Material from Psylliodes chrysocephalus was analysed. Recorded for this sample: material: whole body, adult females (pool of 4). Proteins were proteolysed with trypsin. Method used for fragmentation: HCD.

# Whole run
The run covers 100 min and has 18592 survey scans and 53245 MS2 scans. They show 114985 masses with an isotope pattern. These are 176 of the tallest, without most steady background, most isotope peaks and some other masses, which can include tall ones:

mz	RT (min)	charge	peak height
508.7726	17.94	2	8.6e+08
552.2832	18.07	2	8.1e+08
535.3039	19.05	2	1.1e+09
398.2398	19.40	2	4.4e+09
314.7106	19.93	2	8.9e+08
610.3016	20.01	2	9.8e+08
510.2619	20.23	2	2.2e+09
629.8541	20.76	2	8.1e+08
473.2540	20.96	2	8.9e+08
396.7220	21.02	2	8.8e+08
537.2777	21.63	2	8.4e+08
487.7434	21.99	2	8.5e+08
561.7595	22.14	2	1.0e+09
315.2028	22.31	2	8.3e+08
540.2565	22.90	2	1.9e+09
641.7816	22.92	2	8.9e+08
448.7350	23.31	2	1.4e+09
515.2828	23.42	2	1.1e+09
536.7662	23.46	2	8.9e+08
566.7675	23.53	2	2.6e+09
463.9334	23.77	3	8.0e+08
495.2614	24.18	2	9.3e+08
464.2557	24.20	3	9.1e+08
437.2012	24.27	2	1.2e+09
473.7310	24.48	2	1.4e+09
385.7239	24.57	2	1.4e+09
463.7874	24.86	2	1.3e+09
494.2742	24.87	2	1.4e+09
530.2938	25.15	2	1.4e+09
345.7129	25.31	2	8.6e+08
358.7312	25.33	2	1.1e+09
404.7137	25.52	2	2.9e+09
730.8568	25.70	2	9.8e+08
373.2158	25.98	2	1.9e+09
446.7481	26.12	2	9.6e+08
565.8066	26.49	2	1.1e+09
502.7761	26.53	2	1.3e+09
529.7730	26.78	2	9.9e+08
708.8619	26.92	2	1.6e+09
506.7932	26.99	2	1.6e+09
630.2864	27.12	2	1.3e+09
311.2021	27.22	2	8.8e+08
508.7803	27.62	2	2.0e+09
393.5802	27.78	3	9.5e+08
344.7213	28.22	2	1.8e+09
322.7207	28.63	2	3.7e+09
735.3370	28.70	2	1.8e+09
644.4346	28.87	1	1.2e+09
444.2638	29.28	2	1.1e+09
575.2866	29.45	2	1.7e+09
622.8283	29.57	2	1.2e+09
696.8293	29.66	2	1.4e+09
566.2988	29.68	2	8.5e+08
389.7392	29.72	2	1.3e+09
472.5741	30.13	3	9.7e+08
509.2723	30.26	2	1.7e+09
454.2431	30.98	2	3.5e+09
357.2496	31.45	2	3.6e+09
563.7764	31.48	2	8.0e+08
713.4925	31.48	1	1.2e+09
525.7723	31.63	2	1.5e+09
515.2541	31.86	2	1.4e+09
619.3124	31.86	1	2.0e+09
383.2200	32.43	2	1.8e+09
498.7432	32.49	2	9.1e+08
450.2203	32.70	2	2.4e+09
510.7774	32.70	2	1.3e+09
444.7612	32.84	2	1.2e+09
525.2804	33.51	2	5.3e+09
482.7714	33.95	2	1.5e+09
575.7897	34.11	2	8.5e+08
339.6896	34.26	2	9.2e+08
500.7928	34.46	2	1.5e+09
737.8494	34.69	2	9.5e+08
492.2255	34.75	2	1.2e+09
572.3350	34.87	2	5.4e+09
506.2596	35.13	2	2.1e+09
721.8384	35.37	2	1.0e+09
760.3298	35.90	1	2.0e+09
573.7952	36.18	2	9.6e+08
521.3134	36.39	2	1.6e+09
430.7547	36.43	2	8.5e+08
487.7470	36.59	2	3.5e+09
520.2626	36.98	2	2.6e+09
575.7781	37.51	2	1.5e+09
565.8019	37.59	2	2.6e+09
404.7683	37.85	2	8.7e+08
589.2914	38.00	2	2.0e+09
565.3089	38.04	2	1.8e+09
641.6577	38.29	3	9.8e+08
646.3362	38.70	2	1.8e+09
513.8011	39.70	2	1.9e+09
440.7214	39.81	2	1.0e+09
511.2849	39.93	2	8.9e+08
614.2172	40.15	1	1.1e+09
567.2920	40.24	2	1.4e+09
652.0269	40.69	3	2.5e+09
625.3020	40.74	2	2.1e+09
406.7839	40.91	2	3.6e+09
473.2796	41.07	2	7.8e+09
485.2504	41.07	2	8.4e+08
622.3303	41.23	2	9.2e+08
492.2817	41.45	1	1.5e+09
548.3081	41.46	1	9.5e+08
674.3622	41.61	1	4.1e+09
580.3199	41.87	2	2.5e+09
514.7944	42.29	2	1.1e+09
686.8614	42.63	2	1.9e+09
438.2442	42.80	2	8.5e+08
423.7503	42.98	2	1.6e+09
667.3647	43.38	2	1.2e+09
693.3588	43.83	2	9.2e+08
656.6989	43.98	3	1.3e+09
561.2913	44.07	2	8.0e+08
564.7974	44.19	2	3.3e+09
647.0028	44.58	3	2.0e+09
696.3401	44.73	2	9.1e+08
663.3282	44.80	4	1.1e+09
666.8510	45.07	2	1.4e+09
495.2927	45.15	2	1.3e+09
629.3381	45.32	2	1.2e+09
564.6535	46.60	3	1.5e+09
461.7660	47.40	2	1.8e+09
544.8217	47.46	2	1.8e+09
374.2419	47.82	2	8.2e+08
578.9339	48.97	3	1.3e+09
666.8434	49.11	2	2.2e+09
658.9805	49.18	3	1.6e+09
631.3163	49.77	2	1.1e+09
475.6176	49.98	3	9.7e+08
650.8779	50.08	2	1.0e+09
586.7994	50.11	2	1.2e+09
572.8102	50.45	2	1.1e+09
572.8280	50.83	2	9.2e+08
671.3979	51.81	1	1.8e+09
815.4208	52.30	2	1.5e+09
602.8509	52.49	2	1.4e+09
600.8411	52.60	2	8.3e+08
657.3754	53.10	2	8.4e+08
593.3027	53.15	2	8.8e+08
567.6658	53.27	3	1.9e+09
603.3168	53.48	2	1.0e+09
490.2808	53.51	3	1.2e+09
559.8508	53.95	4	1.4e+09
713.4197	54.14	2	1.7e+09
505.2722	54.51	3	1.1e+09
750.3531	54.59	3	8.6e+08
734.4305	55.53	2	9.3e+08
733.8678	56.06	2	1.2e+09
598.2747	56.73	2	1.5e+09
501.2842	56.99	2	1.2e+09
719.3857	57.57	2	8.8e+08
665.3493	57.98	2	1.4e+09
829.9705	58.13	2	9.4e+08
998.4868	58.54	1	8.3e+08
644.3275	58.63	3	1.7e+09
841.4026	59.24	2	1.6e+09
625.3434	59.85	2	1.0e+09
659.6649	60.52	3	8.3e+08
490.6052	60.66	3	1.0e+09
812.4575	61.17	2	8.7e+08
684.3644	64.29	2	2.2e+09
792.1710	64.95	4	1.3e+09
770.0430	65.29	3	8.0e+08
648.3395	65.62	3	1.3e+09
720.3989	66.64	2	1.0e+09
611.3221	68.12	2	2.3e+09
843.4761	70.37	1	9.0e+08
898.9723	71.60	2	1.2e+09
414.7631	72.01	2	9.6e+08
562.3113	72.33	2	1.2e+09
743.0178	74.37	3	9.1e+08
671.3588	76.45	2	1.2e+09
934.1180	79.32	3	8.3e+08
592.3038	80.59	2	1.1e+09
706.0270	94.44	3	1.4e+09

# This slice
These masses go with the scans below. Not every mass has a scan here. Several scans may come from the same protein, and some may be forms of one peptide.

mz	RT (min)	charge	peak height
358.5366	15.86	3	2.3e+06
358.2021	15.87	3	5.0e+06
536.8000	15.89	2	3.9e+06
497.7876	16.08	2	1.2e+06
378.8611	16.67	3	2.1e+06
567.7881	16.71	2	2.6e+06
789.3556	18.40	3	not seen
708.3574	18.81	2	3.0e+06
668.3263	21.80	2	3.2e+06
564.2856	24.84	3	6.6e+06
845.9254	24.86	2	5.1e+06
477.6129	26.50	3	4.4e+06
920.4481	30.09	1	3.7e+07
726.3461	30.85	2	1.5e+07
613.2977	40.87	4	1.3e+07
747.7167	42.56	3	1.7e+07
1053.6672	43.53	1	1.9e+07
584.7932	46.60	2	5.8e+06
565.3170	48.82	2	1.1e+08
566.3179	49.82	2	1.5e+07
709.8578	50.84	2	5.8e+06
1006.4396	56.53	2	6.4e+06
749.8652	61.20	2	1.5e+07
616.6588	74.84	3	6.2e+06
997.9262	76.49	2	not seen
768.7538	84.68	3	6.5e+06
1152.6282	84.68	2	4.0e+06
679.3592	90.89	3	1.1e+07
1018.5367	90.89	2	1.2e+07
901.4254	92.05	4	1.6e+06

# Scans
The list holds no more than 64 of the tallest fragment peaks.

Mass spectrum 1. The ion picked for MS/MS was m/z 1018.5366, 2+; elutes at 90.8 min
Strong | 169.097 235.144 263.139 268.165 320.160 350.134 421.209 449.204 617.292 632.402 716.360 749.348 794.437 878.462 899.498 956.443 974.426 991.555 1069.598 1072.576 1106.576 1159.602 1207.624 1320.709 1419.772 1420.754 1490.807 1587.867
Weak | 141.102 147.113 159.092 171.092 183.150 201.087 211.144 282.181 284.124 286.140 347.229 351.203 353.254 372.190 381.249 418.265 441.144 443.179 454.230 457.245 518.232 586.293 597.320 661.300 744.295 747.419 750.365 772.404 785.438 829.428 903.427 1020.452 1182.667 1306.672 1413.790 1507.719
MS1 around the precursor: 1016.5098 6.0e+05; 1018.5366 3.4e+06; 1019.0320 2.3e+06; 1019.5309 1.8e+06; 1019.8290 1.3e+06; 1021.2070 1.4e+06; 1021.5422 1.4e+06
Fragment ions: 1587.867: y15+; 1320.709: y12+; 1207.624: y11+; 235.144: a2+; 268.165: internal PAV; 320.160: b3+; 263.139: b2+; 794.437: y15++; 169.097: internal PA; 350.134: internal YGE; 421.209: a4+; 449.204: b4+; 1419.772: y13+; 1106.576: y10+; 878.462: y8+; 617.292: b6+; 991.555: y9+; 716.360: b7+; 1490.807: y14+; 632.402: y6+; 381.249: internal PAVL; 418.265: y4+; 785.438: y15-H2O++; 347.229: y3+; 284.124: internal GEP; 747.419: y7+; 147.113: y1+; 597.320: internal PAVLTD; 141.102: internal PA-CO
Shortlist:
* VYGEPAVLTDIMDTIASLK (confidence 99%)
From: H15 domain-containing protein (PSYICH_LOCUS8356, A0A9P0CY03)

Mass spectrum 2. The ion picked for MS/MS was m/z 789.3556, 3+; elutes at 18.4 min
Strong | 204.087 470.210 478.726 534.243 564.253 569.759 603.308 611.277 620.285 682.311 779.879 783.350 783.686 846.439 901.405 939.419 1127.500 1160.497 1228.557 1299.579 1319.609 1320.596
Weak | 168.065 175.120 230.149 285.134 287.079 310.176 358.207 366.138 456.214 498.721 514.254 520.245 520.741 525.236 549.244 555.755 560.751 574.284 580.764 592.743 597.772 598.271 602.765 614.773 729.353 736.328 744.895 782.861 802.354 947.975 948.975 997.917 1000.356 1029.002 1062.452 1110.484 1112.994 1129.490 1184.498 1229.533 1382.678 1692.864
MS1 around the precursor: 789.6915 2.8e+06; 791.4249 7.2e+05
Fragment ions: 1127.500: y10+; 534.243: b10++; 569.759: b11++; 611.277: b12-H2O++; 564.253: y10++; 783.686: precursor-NH3+++; 620.285: b12++; 1319.609: b13-NH3+; 1228.557: y11+; 1299.579: y12+; 939.419: b9+; 783.350: precursor-H2O+++; 901.405: y8+; 470.210: b9++; 560.751: b11-H2O++; 310.176: y2+; 230.149: internal TK; 729.353: y6+; 802.354: b8+; 614.773: y11++; 997.917: y18++; 525.236: b10-H2O++; 782.861: y14++; 1110.484: b21++
Shortlist:
* AATKEEGDHQATPEGDANSFYK (confidence 90%)
From: STI1 domain-containing protein (PSYICH_LOCUS5181, A0A9P0CQ41)

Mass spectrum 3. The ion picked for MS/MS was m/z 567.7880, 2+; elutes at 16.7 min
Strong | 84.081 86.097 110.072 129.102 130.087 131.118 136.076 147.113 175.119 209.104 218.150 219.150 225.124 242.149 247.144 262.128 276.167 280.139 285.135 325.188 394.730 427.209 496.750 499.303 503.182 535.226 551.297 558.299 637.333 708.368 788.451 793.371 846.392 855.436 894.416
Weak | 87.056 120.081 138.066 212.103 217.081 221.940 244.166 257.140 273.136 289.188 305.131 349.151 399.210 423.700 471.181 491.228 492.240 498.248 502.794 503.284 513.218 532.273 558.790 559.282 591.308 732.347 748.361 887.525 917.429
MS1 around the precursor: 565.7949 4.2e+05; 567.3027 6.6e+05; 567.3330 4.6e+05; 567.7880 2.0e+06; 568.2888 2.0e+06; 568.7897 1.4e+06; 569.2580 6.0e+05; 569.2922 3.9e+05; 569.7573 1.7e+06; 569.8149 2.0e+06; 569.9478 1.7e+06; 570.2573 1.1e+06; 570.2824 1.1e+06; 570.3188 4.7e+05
Fragment ions: 110.072: imm. H; 280.139: b3+; 496.750: y9++; 855.436: y8+; 147.113: y1+; 708.368: y7+; 129.102: y1-H2O+; 218.150: y2+; 262.128: b3-H2O+; 84.081: imm. K-NH3; 136.076: imm. Y; 285.135: internal HF; 427.209: b4+; 846.392: b8+; 130.087: y1-NH3+; 637.333: y6+; 209.104: internal AH; 559.282: precursor-NH3++; 558.790: precursor-H2O++; 257.140: internal HF-CO; 498.248: b5+; 289.188: y3+; 423.700: b8++; 120.081: imm. F; 87.056: imm. N; 532.273: y10++; 349.151: internal AYN; 917.429: b9+; 732.347: b7+
Shortlist:
* AAHFAAYNAAK (confidence 99%)
From: Cuticle protein (PSYICH_LOCUS11460, A0A9P0D3J0)

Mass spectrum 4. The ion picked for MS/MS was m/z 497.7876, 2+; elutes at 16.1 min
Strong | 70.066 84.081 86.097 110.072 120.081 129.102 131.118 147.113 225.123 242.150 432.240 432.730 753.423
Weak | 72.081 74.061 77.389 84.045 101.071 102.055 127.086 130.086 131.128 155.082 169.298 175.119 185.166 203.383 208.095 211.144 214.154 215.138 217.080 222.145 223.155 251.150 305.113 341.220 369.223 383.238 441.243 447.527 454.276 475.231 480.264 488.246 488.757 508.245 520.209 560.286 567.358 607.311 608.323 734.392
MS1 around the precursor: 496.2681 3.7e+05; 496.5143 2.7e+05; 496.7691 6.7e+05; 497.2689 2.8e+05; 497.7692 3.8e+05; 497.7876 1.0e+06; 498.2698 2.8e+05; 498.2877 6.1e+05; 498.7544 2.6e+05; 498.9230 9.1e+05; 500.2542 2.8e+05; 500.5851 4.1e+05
Fragment ions: 86.097: imm. L/I; 129.102: y1-H2O+; 753.423: y7+; 242.150: b2+; 84.081: imm. K-NH3; 432.240: y8-H2O++; 147.113: y1+; 225.123: b2-NH3+; 110.072: imm. H; 432.730: y8-NH3++; 72.081: imm. V; 130.086: y1-NH3+; 102.055: imm. E; 84.045: imm. E-H2O; 454.276: y4+; 383.238: y3+; 567.358: y5+; 214.154: a2+; 441.243: y8++; 101.071: imm. Q
Shortlist:
* LQGEIAHVK (confidence 90%)
From: Keratin, type II cytoskeletal 2 epidermal (KRT2, P35908, Homo sapiens) (or a close relative), a common contaminant

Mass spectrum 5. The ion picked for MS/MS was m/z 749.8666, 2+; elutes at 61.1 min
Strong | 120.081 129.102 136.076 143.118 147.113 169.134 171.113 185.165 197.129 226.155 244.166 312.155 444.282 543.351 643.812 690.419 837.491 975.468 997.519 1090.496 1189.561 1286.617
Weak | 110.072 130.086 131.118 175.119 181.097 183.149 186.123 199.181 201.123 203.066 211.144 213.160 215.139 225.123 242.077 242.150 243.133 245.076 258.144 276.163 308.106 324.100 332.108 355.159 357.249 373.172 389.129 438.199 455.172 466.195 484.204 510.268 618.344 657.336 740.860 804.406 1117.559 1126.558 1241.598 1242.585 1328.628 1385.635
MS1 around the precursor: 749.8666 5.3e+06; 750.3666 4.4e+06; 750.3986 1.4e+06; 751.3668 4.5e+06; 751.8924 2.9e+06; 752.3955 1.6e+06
Fragment ions: 244.166: y2+; 444.282: y4+; 171.113: b2+; 997.519: y8+; 690.419: y6+; 129.102: y1-H2O+; 143.118: a2+; 147.113: y1+; 837.491: y7+; 226.155: y2-H2O+; 120.081: imm. F; 543.351: y5+; 1385.635: y12+; 357.249: y3+; 1126.558: y9+; 373.172: b4+; 245.076: internal DE; 258.144: b3+; 1241.598: y10+; 203.066: internal SD; 355.159: b4-H2O+; 211.144: internal LP; 130.086: y1-NH3+; 455.172: internal C(cam)FF; 1328.628: y11+; 183.149: internal LP-CO; 389.129: internal GSDE; 308.106: internal C(cam)F; 201.123: internal SL; 332.108: internal SDE; 740.860: precursor-H2O++; 484.204: b5-H2O+
Shortlist:
* LGSDEC(cam)FFVSLPK (confidence 75%)
* anything else (confidence 25%)

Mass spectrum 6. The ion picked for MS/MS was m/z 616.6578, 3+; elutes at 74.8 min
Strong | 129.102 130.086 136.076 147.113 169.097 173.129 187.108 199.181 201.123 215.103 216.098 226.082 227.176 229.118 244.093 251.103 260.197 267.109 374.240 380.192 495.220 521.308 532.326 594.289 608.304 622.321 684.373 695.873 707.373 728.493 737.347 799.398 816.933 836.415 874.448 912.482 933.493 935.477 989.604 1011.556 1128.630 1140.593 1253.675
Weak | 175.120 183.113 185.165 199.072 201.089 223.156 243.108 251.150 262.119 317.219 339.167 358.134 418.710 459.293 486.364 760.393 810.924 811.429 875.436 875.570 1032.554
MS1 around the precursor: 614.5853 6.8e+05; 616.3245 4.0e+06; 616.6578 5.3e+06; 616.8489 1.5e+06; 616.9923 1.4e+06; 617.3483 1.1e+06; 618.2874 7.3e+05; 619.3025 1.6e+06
Fragment ions: 799.398: y7+; 836.415: b7+; 684.373: y6+; 521.308: y5+; 874.448: y15++; 374.240: y4+; 147.113: y1+; 912.482: y8+; 136.076: imm. Y; 935.477: b8+; 1140.593: y10+; 380.192: internal IEH; 215.103: b2+; 695.873: y12++; 187.108: a2+; 495.220: internal DIEH; 201.123: internal DI-CO; 129.102: y1-H2O+; 707.373: b6+; 594.289: b5+; 260.197: y2+; 1253.675: y11+; 130.086: y1-NH3+; 1011.556: y9+; 816.933: y14++; 229.118: internal DI; 267.109: internal EH; 251.150: internal HI; 317.219: y3+; 418.710: b7++; 262.119: internal FGG; 760.393: y13++; 223.156: internal HI-CO
Shortlist:
* VDIEHIEVLDYFGGLK isolated at M+1 (confidence 99%)
From: CREG-like beta-barrel domain-containing protein (PSYICH_LOCUS13491, A0A9P0D865)

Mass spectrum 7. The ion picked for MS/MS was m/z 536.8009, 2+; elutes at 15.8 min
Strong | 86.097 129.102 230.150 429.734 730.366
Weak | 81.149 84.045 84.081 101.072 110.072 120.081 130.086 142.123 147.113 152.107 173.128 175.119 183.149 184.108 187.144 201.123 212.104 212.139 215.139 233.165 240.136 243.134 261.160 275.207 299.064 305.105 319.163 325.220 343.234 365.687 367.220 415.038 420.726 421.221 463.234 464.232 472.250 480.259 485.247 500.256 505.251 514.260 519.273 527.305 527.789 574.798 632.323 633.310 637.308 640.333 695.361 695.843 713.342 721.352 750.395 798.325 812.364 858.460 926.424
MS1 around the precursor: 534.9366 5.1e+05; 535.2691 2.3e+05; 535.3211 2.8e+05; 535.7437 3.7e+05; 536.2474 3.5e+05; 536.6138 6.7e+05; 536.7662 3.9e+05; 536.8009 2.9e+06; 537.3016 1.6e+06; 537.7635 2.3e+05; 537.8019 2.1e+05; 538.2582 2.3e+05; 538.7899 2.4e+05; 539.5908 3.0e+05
Fragment ions: 730.366: y6+; 429.734: y7++; 230.150: internal TK; 86.097: imm. L/I; 84.081: imm. K-NH3; 215.139: b2+; 365.687: y6++; 187.144: a2+; 480.259: y8++; 175.119: y1+; 858.460: y7+; 212.139: internal TK-H2O; 519.273: y4+; 421.221: y7-NH3++; 633.310: y5+; 713.342: y6-NH3+; 343.234: b3+; 184.108: internal PN-CO; 212.104: internal PN; 325.220: b3-H2O+
Shortlist:
* LTKPNAC(cam)IR (confidence 95%)
From: STI1 domain-containing protein (PSYICH_LOCUS5181, A0A9P0CQ41)

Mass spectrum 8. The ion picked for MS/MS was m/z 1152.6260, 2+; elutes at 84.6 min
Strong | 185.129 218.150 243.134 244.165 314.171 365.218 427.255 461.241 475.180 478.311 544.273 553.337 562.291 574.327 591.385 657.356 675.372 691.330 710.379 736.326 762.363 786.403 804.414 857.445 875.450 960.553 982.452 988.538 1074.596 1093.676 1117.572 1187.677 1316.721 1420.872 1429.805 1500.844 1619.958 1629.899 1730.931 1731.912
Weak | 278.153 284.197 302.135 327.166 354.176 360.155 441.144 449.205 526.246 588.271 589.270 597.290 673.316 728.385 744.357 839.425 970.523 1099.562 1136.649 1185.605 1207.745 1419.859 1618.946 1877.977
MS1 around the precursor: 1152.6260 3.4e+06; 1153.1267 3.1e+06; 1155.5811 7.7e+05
Fragment ions: 1074.596: y10+; 960.553: y9+; 1316.721: y12+; 314.171: b3+; 1187.677: y11+; 1429.805: y13+; 875.450: b8+; 1500.844: y14+; 427.255: b4+; 185.129: b2+; 1730.931: y16+; 857.445: b8-H2O+; 365.218: y3+; 804.414: b7+; 786.403: b7-H2O+; 1629.899: y15+; 574.327: b5+; 988.538: b9+; 675.372: b6+; 591.385: y5+; 657.356: b6-H2O+; 218.150: y2+; 243.134: internal IE; 1117.572: b10+; 970.523: b9-H2O+; 449.205: internal FTEA; 302.135: internal TEA; 1099.562: b10-H2O+
Shortlist:
* AIELFTEAIEINPNSALLFAK (confidence 99%)
From: STI1 domain-containing protein (PSYICH_LOCUS5181, A0A9P0CQ41)

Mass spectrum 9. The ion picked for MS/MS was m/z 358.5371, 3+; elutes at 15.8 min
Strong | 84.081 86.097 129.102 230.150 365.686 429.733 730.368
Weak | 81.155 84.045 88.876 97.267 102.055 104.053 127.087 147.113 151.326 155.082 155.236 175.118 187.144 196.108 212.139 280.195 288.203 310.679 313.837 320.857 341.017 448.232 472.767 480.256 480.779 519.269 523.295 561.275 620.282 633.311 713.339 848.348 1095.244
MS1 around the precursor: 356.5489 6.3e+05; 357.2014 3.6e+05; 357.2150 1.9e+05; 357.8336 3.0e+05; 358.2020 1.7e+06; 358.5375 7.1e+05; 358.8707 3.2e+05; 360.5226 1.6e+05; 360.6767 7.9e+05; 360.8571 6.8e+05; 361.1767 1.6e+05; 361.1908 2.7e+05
Fragment ions: 86.097: imm. L/I; 730.368: y6+; 365.686: y6++; 230.150: internal TK; 84.081: imm. K-NH3; 429.733: y7++; 480.256: y8++; 212.139: internal TK-H2O; 175.118: y1+; 633.311: y5+; 519.269: y4+; 448.232: y3+; 713.339: y6-NH3+; 187.144: a2+; 288.203: y2+
Shortlist:
* LTKPNAC(cam)IR isolated at M+1 (confidence 99%)
From: STI1 domain-containing protein (PSYICH_LOCUS5181, A0A9P0CQ41)

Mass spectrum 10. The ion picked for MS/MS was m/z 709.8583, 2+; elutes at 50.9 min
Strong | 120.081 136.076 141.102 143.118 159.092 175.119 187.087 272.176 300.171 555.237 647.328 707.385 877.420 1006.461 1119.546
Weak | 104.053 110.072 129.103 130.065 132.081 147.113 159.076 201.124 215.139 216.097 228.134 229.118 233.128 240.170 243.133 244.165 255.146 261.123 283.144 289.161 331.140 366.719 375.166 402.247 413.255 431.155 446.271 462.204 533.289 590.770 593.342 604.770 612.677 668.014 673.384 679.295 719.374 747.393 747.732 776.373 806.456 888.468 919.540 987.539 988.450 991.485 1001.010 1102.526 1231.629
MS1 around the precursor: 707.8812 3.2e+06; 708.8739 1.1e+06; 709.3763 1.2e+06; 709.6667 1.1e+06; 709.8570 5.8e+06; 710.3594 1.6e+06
Fragment ions: 300.171: b2+; 1119.546: y9+; 272.176: a2+; 1006.461: y8+; 877.420: y7+; 159.092: imm. W; 175.119: y1+; 647.328: y5+; 776.373: y6+; 988.450: y8-H2O+; 289.161: y2+; 243.133: internal IE; 228.134: internal IN; 402.247: y3+; 413.255: b3+; 215.139: internal IE-CO; 533.289: y4+; 104.053: imm. M; 1102.526: y9-NH3+
Shortlist:
* LWIETENMINR (confidence 99%)
From: Retinol dehydrogenase 11 (PSYICH_LOCUS6793, A0A9P0GA97)

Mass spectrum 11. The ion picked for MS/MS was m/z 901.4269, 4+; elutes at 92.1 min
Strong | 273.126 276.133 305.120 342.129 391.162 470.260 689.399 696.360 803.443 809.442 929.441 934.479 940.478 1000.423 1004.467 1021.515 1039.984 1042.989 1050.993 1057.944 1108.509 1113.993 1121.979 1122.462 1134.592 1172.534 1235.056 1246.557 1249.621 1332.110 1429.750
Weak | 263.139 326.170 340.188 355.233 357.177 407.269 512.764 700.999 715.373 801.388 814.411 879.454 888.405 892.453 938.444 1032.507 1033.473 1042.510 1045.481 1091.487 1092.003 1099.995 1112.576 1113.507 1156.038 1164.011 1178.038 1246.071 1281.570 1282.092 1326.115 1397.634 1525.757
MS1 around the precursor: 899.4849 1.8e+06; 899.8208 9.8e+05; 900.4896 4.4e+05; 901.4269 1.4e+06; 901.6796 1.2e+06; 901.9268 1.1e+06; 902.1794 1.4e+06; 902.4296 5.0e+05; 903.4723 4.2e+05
Fragment ions: 1021.515: y9+; 689.399: y6+; 1050.993: y19++; 803.443: y7+; 934.479: y8+; 1249.621: y11+; 470.260: b4+; 276.133: internal FQ; 809.442: b7+; 1134.592: y10+; 391.162: internal FQD; 342.129: internal DPE; 1172.534: y21++; 696.360: b6+; 940.478: b8+; 1108.509: y20++; 1332.110: y24++; 340.188: internal PEI; 355.233: b3+; 1246.071: y22++; 357.177: internal LQD; 1099.995: y20-NH3++; 407.269: y3+; 1397.634: y25++; 1164.011: y21-NH3++; 1112.576: b10+; 1281.570: y23++
Shortlist:
* LLQDPEIMTAFQDPEVAAAFQDISMNPANFIK plus a calcium ion in place of two protons (+37.947 Da), site not determined (confidence 90%)
From: STI1 domain-containing protein (PSYICH_LOCUS5181, A0A9P0CQ41)

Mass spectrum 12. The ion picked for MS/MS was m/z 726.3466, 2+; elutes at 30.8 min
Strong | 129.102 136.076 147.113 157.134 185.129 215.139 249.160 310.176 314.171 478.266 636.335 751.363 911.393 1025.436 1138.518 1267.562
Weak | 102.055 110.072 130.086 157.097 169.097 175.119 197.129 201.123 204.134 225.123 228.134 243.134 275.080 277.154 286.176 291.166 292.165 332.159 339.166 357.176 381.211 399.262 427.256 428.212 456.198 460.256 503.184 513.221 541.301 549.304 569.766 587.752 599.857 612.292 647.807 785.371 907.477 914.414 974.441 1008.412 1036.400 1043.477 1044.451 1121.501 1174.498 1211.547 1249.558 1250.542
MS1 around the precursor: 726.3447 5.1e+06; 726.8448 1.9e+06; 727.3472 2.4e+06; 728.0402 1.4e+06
Fragment ions: 478.266: y4+; 185.129: b2+; 157.134: a2+; 314.171: b3+; 1025.436: y9+; 911.393: y8+; 1138.518: y10+; 751.363: y7+; 636.335: y6+; 310.176: y2+; 136.076: imm. Y; 147.113: y1+; 1267.562: y11+; 215.139: internal LE-CO; 129.102: y1-H2O+; 549.304: y5+; 243.134: internal LE; 339.166: internal ELN-H2O; 228.134: internal LN; 130.086: y1-NH3+; 1008.412: y9-NH3+; 225.123: internal LE-H2O; 332.159: internal PAY; 427.256: b4+; 169.097: internal AP; 456.198: y8++; 102.055: imm. E; 513.221: y9++; 275.080: internal NC(cam); 569.766: y10++; 381.211: y3+; 1250.542: y11-NH3+; 541.301: b5+; 1249.558: y11-H2O+; 1121.501: y10-NH3+; 357.176: internal ELN; 460.256: y4-H2O+; 292.165: y2-H2O+; 286.176: a3+; 399.262: a4+
Shortlist:
* ALELNC(cam)DSAPAYK (confidence 99%)
From: STI1 domain-containing protein (PSYICH_LOCUS5181, A0A9P0CQ41)

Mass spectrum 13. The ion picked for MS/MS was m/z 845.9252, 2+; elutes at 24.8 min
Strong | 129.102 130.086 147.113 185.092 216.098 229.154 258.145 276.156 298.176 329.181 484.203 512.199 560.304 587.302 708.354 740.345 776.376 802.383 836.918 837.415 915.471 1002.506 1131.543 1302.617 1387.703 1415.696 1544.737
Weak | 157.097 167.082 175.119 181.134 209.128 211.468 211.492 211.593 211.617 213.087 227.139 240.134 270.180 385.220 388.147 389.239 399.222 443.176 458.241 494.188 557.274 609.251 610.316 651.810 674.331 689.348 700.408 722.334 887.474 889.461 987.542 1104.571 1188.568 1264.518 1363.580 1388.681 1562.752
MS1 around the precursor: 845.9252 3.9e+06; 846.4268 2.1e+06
Fragment ions: 837.415: precursor-NH3++; 1302.617: b12+; 915.471: b8+; 258.145: y2-H2O+; 276.156: y2+; 147.113: y1+; 1131.543: b10+; 129.102: y1-H2O+; 836.918: precursor-H2O++; 560.304: y5+; 1544.737: b14+; 1415.696: b13+; 802.383: b7+; 1002.506: b9+; 776.376: y7+; 708.354: b13++; 329.181: internal SQL; 216.098: internal SQ; 130.086: y1-NH3+; 1387.703: a13+; 587.302: b5+; 1188.568: b11+; 385.220: b3+; 689.348: y6+; 389.239: y3+; 887.474: a8+; 651.810: b12++; 458.241: b8++; 557.274: b10-H2O++; 889.461: y8+; 674.331: b6+; 388.147: internal SEGN
Shortlist:
* RVEAMSQLSEGNIEK (confidence 99%)
From: STI1 domain-containing protein (PSYICH_LOCUS5181, A0A9P0CQ41)

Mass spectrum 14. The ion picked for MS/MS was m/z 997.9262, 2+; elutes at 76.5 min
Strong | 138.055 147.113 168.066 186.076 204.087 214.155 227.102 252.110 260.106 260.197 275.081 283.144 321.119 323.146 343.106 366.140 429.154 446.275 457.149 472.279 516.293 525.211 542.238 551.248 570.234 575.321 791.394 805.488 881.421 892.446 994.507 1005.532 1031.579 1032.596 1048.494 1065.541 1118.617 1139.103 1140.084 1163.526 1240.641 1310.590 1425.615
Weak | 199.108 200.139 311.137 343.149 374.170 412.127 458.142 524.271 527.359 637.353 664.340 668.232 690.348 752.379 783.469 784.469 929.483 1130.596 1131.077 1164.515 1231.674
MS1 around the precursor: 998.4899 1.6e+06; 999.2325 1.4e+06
Fragment ions: 570.234: b5+; 1425.615: y11+; 457.149: b4+; 343.106: b3+; 1163.526: y9+; 1310.590: y10+; 542.238: a5+; 446.275: y3+; 147.113: y1+; 791.394: y6+; 429.154: a4+; 575.321: y4+; 1048.494: y8+; 260.197: y2+; 690.348: y5+; 668.232: b6-NH3+
Shortlist:
* (pyro)-QAC(cam)NIDFDEQTDEWLK (confidence 99%)
From: STI1 domain-containing protein (PSYICH_LOCUS5181, A0A9P0CQ41)

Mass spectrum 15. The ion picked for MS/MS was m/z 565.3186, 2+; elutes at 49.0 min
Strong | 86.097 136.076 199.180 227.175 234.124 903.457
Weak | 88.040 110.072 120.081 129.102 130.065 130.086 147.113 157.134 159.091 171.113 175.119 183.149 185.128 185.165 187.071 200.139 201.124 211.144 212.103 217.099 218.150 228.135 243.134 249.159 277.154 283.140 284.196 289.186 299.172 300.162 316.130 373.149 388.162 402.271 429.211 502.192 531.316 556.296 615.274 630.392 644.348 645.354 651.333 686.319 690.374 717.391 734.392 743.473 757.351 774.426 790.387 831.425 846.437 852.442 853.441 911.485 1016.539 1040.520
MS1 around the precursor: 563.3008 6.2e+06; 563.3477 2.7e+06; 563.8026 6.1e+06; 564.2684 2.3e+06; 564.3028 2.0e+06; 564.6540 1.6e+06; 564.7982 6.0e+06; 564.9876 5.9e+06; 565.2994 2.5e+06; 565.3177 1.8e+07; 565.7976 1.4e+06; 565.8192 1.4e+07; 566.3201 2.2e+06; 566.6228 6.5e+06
Fragment ions: 199.180: a2+; 86.097: imm. L/I; 903.457: y8+; 227.175: b2+; 159.091: imm. W; 717.391: y6+; 289.186: y3+; 531.316: y5+; 402.271: y4+; 157.134: internal LA-CO; 1016.539: y9+; 147.113: y1+; 200.139: y2-H2O+; 129.102: y1-H2O+; 284.196: b3+; 218.150: y2+; 502.192: internal GEWE; 316.130: internal EW; 373.149: internal GEW; 846.437: y7+; 171.113: internal LG; 130.086: y1-NH3+; 429.211: internal WEL; 243.134: internal EL; 185.128: internal LA; 187.071: internal GE; 201.124: y2-NH3+
Shortlist:
* LLGEWELAAK (confidence 99%)
From: STI1 domain-containing protein (PSYICH_LOCUS5181, A0A9P0CQ41)

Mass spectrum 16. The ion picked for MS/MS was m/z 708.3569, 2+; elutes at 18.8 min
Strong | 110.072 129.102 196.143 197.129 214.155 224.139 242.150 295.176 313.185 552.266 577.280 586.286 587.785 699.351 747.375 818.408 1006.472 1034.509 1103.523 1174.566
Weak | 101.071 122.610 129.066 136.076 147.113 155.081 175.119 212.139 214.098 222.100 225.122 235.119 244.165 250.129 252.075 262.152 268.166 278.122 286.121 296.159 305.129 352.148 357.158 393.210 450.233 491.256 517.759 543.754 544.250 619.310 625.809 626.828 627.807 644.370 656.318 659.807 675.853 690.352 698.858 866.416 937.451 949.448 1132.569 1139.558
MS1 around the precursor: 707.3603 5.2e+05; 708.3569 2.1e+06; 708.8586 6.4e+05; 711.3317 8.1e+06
Fragment ions: 1103.523: y10+; 552.266: y10++; 699.351: precursor-H2O++; 214.155: a2+; 242.150: b2+; 1174.566: y11+; 295.176: b3-H2O+; 587.785: y11++; 313.185: b3+; 818.408: y7+; 747.375: y6+; 1006.472: y9+; 224.139: b2-H2O+; 619.310: y5+; 155.081: internal PG; 491.256: y4+; 175.119: y1+; 296.159: b3-NH3+; 450.233: b5-NH3+; 949.448: y8+; 225.122: b2-NH3+; 262.152: y2+; 357.158: internal APGM; 286.121: internal PGM; 101.071: a1+; 543.754: y10-NH3++; 393.210: b4-NH3+
Shortlist:
* QIAPGMAQQTQSR (confidence 99%)
From: Uncharacterized protein (PSYICH_LOCUS5357, A0A9P0GCF9)

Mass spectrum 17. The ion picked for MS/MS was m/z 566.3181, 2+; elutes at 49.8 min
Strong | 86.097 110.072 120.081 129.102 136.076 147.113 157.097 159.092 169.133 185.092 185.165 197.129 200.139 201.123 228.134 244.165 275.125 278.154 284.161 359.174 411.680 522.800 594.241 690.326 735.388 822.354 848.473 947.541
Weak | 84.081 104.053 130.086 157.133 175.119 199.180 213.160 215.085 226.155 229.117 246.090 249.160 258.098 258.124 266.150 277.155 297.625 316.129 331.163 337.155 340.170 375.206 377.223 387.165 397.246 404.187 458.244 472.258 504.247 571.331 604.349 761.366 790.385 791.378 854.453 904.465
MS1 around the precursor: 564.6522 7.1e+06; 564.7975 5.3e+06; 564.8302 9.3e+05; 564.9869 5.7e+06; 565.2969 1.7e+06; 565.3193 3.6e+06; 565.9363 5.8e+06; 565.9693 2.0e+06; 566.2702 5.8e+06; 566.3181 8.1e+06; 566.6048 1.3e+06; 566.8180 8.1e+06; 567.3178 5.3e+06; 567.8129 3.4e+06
Fragment ions: 86.097: imm. L/I; 157.097: a2+; 185.092: b2+; 848.473: y7+; 284.161: b3+; 735.388: y6+; 129.102: y1-H2O+; 169.133: internal PV-CO; 147.113: y1+; 947.541: y8+; 200.139: internal NI-CO; 197.129: internal PV; 359.174: internal IMN; 278.154: y2+; 185.165: internal VI-CO; 228.134: internal NI; 522.800: y9++; 458.244: internal VIMN; 377.223: y3+; 130.086: y1-NH3+; 604.349: y5+; 84.081: imm. K-NH3; 472.258: internal IMNI; 213.160: internal VI; 104.053: imm. M; 397.246: b4+; 246.090: internal MN; 266.150: b3-H2O+
Shortlist:
* SPVIMNIVMK (confidence 99%)
From: Growth hormone-inducible transmembrane protein (PSYICH_LOCUS3558, A0A9P0CMT9)

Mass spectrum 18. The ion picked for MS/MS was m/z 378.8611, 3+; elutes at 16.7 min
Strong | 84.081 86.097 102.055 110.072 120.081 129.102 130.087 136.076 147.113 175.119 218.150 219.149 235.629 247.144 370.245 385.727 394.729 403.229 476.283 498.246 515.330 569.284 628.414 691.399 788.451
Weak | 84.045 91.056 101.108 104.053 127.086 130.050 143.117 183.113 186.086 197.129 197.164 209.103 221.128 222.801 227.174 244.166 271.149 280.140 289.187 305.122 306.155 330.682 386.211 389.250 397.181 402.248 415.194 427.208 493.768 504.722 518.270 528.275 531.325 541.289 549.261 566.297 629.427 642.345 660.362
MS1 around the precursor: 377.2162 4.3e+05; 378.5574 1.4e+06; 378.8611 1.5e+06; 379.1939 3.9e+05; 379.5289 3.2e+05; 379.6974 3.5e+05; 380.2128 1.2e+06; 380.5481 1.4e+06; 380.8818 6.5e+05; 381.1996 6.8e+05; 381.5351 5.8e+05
The same neutral mass as scan 3, at another charge and at about the same time. Recurring here: that scan's b3+, b4+, b5+, y1+, y2+ and y3+.
Fragment ions: 136.076: imm. Y; 129.102: y1-H2O+; 84.081: imm. K-NH3; 120.081: imm. F; 147.113: y1+; 110.072: imm. H; 498.246: b5+; 403.229: y4+; 569.284: b6+; 130.087: y1-NH3+; 218.150: y2+; 280.140: b3+; 289.187: y3+; 427.208: b4+; 566.297: y5+; 101.108: imm. K; 541.289: a6+; 549.261: y5-NH3+
Shortlist:
* AAHFAAYNAAK (confidence 99%)
From: Cuticle protein (PSYICH_LOCUS11460, A0A9P0D3J0)

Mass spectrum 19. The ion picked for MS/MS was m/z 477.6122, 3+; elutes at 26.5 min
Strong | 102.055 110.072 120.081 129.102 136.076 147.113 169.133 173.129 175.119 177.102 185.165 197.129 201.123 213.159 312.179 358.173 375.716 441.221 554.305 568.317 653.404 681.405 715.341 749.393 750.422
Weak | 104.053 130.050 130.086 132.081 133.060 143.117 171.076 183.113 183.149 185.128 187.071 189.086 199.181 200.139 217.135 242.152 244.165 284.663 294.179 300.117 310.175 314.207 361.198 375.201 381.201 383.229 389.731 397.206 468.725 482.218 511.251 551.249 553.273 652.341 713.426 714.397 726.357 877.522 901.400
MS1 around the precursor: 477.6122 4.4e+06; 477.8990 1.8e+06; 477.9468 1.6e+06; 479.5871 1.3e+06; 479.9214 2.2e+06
Fragment ions: 375.716: y6++; 681.405: b7+; 750.422: y6+; 554.305: y4+; 568.317: b6+; 653.404: a7+; 312.179: y2+; 175.119: y1+; 102.055: imm. E; 110.072: imm. H; 441.221: y3+; 284.663: b6++; 389.731: b8++; 877.522: b9+
Shortlist:
* RPGSIGLPVIEHR (confidence 99%)
From: H15 domain-containing protein (PSYICH_LOCUS8356, A0A9P0CY03)

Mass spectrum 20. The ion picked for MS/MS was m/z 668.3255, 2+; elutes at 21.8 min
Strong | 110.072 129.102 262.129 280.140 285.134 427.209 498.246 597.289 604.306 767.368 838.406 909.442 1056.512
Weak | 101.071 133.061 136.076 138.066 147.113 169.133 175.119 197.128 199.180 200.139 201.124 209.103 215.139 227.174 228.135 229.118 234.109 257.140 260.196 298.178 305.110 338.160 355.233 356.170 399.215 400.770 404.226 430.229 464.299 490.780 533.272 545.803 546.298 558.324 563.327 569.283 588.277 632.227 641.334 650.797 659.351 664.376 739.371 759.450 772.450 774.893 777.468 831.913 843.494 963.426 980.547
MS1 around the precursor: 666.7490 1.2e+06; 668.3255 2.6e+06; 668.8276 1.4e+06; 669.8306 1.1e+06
Fragment ions: 280.140: b3+; 909.442: y9+; 110.072: imm. H; 1056.512: y10+; 597.289: y11++; 838.406: y8+; 427.209: b4+; 767.368: y7+; 498.246: b5+; 285.134: internal HF; 262.129: b3-H2O+; 604.306: y6+; 569.283: b6+; 399.215: a4+; 404.226: y4+; 209.103: internal AH; 175.119: y1+; 257.140: internal HF-CO; 356.170: internal AHF; 533.272: y5+; 136.076: imm. Y
Shortlist:
* AAHFAAYAEAASR (confidence 99%)
From: Cuticle protein (PSYICH_LOCUS11460, A0A9P0D3J0)

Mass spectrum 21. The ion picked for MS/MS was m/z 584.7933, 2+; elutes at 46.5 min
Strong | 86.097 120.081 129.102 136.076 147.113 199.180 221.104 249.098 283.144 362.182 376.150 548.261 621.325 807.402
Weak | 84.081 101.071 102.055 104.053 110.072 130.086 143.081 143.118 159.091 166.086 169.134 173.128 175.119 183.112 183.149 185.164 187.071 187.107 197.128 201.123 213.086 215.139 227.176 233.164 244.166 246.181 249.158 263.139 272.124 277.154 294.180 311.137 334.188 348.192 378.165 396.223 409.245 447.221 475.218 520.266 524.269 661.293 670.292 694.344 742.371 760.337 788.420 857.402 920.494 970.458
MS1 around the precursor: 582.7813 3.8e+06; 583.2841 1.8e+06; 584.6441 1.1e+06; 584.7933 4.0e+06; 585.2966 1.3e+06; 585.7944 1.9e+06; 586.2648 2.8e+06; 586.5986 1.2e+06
Fragment ions: 249.098: b2+; 362.182: b3+; 136.076: imm. Y; 621.325: y5+; 86.097: imm. L/I; 147.113: y1+; 807.402: y6+; 221.104: a2+; 129.102: y1-H2O+; 376.150: internal PDY; 548.261: b4+; 130.086: y1-NH3+; 520.266: y8-H2O++; 84.081: imm. K-NH3; 409.245: y3+; 263.139: internal YV; 110.072: imm. H; 475.218: internal PDYV; 334.188: a3+; 213.086: internal PD; 246.181: y2+; 920.494: y7+; 159.091: imm. W; 760.337: b6+; 524.269: y4+; 101.071: imm. Q; 378.165: internal DYV
Shortlist:
* (pyro)-QHLWPDYVK (confidence 99%)
From: Growth hormone-inducible transmembrane protein (PSYICH_LOCUS3558, A0A9P0CMT9)

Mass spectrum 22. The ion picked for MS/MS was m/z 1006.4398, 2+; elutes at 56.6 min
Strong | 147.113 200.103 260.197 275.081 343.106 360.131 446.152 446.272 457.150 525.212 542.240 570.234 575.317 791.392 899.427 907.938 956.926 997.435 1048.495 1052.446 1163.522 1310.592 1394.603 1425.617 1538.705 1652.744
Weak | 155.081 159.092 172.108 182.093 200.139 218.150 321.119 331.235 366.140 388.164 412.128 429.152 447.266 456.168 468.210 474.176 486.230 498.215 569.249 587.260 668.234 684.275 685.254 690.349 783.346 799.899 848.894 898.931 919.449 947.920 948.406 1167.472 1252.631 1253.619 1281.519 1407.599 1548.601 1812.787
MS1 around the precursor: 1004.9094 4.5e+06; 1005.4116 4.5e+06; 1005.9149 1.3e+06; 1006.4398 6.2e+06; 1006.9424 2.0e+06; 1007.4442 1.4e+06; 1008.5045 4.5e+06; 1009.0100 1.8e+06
Compared with scan 14, the neutral mass is about 17.03 Da heavier. Recurring here: that scan's y3+, y4+, y5+, y6+, y8+, y9+, y10+ and y11+. Shifted by that mass: that scan's b3+ to 360.131, b4+ to 474.176, b5+ to 587.260.
Fragment ions: 1425.617: y11+; 997.435: precursor-H2O++; 570.234: b5-NH3+; 1310.592: y10+; 457.150: b4-NH3+; 1163.522: y9+; 343.106: b3-NH3+; 275.081: internal C(cam)N; 446.272: y3+; 791.392: y6+; 147.113: y1+; 1048.495: y8+; 260.197: y2+; 360.131: b3+; 575.317: y4+; 1538.705: y12+; 1652.744: y13+; 200.103: b2+; 159.092: imm. W; 474.176: b4+; 690.349: y5+; 569.249: b5-H2O+; 684.275: b6-H2O+; 919.449: y7+; 172.108: a2+; 456.168: b4-H2O+; 1812.787: y14+; 685.254: b6-NH3+; 1548.601: b13-H2O+; 182.093: b2-H2O+; 388.164: internal C(cam)NI; 587.260: b5+; 1407.599: y11-H2O+
Shortlist:
* QAC(cam)NIDFDEQTDEWLK (confidence 99%)
From: STI1 domain-containing protein (PSYICH_LOCUS5181, A0A9P0CQ41)

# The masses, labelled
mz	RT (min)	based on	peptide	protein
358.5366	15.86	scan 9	LTKPNAC(cam)IR isolated at M+1	STI1 domain-containing protein (A0A9P0CQ41)
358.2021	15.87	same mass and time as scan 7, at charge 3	LTKPNAC(cam)IR	STI1 domain-containing protein (A0A9P0CQ41)
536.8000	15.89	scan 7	LTKPNAC(cam)IR	STI1 domain-containing protein (A0A9P0CQ41)
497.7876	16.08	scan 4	LQGEIAHVK	KRT2 of Homo sapiens (or a close relative), a contaminant
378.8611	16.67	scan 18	AAHFAAYNAAK	Cuticle protein (A0A9P0D3J0)
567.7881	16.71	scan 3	AAHFAAYNAAK	Cuticle protein (A0A9P0D3J0)
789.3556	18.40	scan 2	AATKEEGDHQATPEGDANSFYK	STI1 domain-containing protein (A0A9P0CQ41)
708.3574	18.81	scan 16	QIAPGMAQQTQSR	Uncharacterized protein (A0A9P0GCF9)
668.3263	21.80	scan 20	AAHFAAYAEAASR	Cuticle protein (A0A9P0D3J0)
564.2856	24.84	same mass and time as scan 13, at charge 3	RVEAMSQLSEGNIEK	STI1 domain-containing protein (A0A9P0CQ41)
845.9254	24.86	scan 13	RVEAMSQLSEGNIEK	STI1 domain-containing protein (A0A9P0CQ41)
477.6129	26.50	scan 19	RPGSIGLPVIEHR	H15 domain-containing protein (A0A9P0CY03)
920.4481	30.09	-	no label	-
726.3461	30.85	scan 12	ALELNC(cam)DSAPAYK	STI1 domain-containing protein (A0A9P0CQ41)
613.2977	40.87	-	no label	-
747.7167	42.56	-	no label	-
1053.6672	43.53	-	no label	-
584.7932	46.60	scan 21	(pyro)-QHLWPDYVK	Growth hormone-inducible transmembrane protein (A0A9P0CMT9)
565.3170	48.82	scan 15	LLGEWELAAK	STI1 domain-containing protein (A0A9P0CQ41)
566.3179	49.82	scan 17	SPVIMNIVMK	Growth hormone-inducible transmembrane protein (A0A9P0CMT9)
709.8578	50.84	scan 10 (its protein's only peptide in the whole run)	LWIETENMINR	Retinol dehydrogenase 11 (A0A9P0GA97) (rests on one peptide)
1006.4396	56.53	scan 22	QAC(cam)NIDFDEQTDEWLK	STI1 domain-containing protein (A0A9P0CQ41)
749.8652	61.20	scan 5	LGSDEC(cam)FFVSLPK (uncertain)	-
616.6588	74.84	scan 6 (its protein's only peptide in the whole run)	VDIEHIEVLDYFGGLK isolated at M+1	CREG-like beta-barrel domain-containing protein (A0A9P0D865) (rests on one peptide)
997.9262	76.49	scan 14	(pyro)-QAC(cam)NIDFDEQTDEWLK	STI1 domain-containing protein (A0A9P0CQ41)
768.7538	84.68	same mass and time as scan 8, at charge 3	AIELFTEAIEINPNSALLFAK	STI1 domain-containing protein (A0A9P0CQ41)
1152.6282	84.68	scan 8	AIELFTEAIEINPNSALLFAK	STI1 domain-containing protein (A0A9P0CQ41)
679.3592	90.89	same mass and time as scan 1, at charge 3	VYGEPAVLTDIMDTIASLK	H15 domain-containing protein (A0A9P0CY03)
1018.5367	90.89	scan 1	VYGEPAVLTDIMDTIASLK	H15 domain-containing protein (A0A9P0CY03)
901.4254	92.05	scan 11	LLQDPEIMTAFQDPEVAAAFQDISMNPANFIK plus a calcium ion in place of two protons (+37.947 Da), site not determined	STI1 domain-containing protein (A0A9P0CQ41)

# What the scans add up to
- Scans 1 and 19: 2 peptides of H15 domain-containing protein (PSYICH_LOCUS8356, A0A9P0CY03). These scans cover residues 2-20 and 90-102 of its 327 residues.
- Scans 2, 7, 8, 9, 11, 12, 13, 14, 15 and 22: 8 peptides of STI1 domain-containing protein (PSYICH_LOCUS5181, A0A9P0CQ41). These scans cover residues 410-445, 453-461, 466-478, 486-495, 499-514 and 556-609 of its 675 residues.
- Scans 3, 18 and 20: 2 peptides of Cuticle protein (PSYICH_LOCUS11460, A0A9P0D3J0). These scans cover residues 129-141 and 271-281 of its 290 residues.
- Scans 17 and 21: 2 peptides of Growth hormone-inducible transmembrane protein (PSYICH_LOCUS3558, A0A9P0CMT9). These scans cover residues 99-107 and 134-143 of its 336 residues.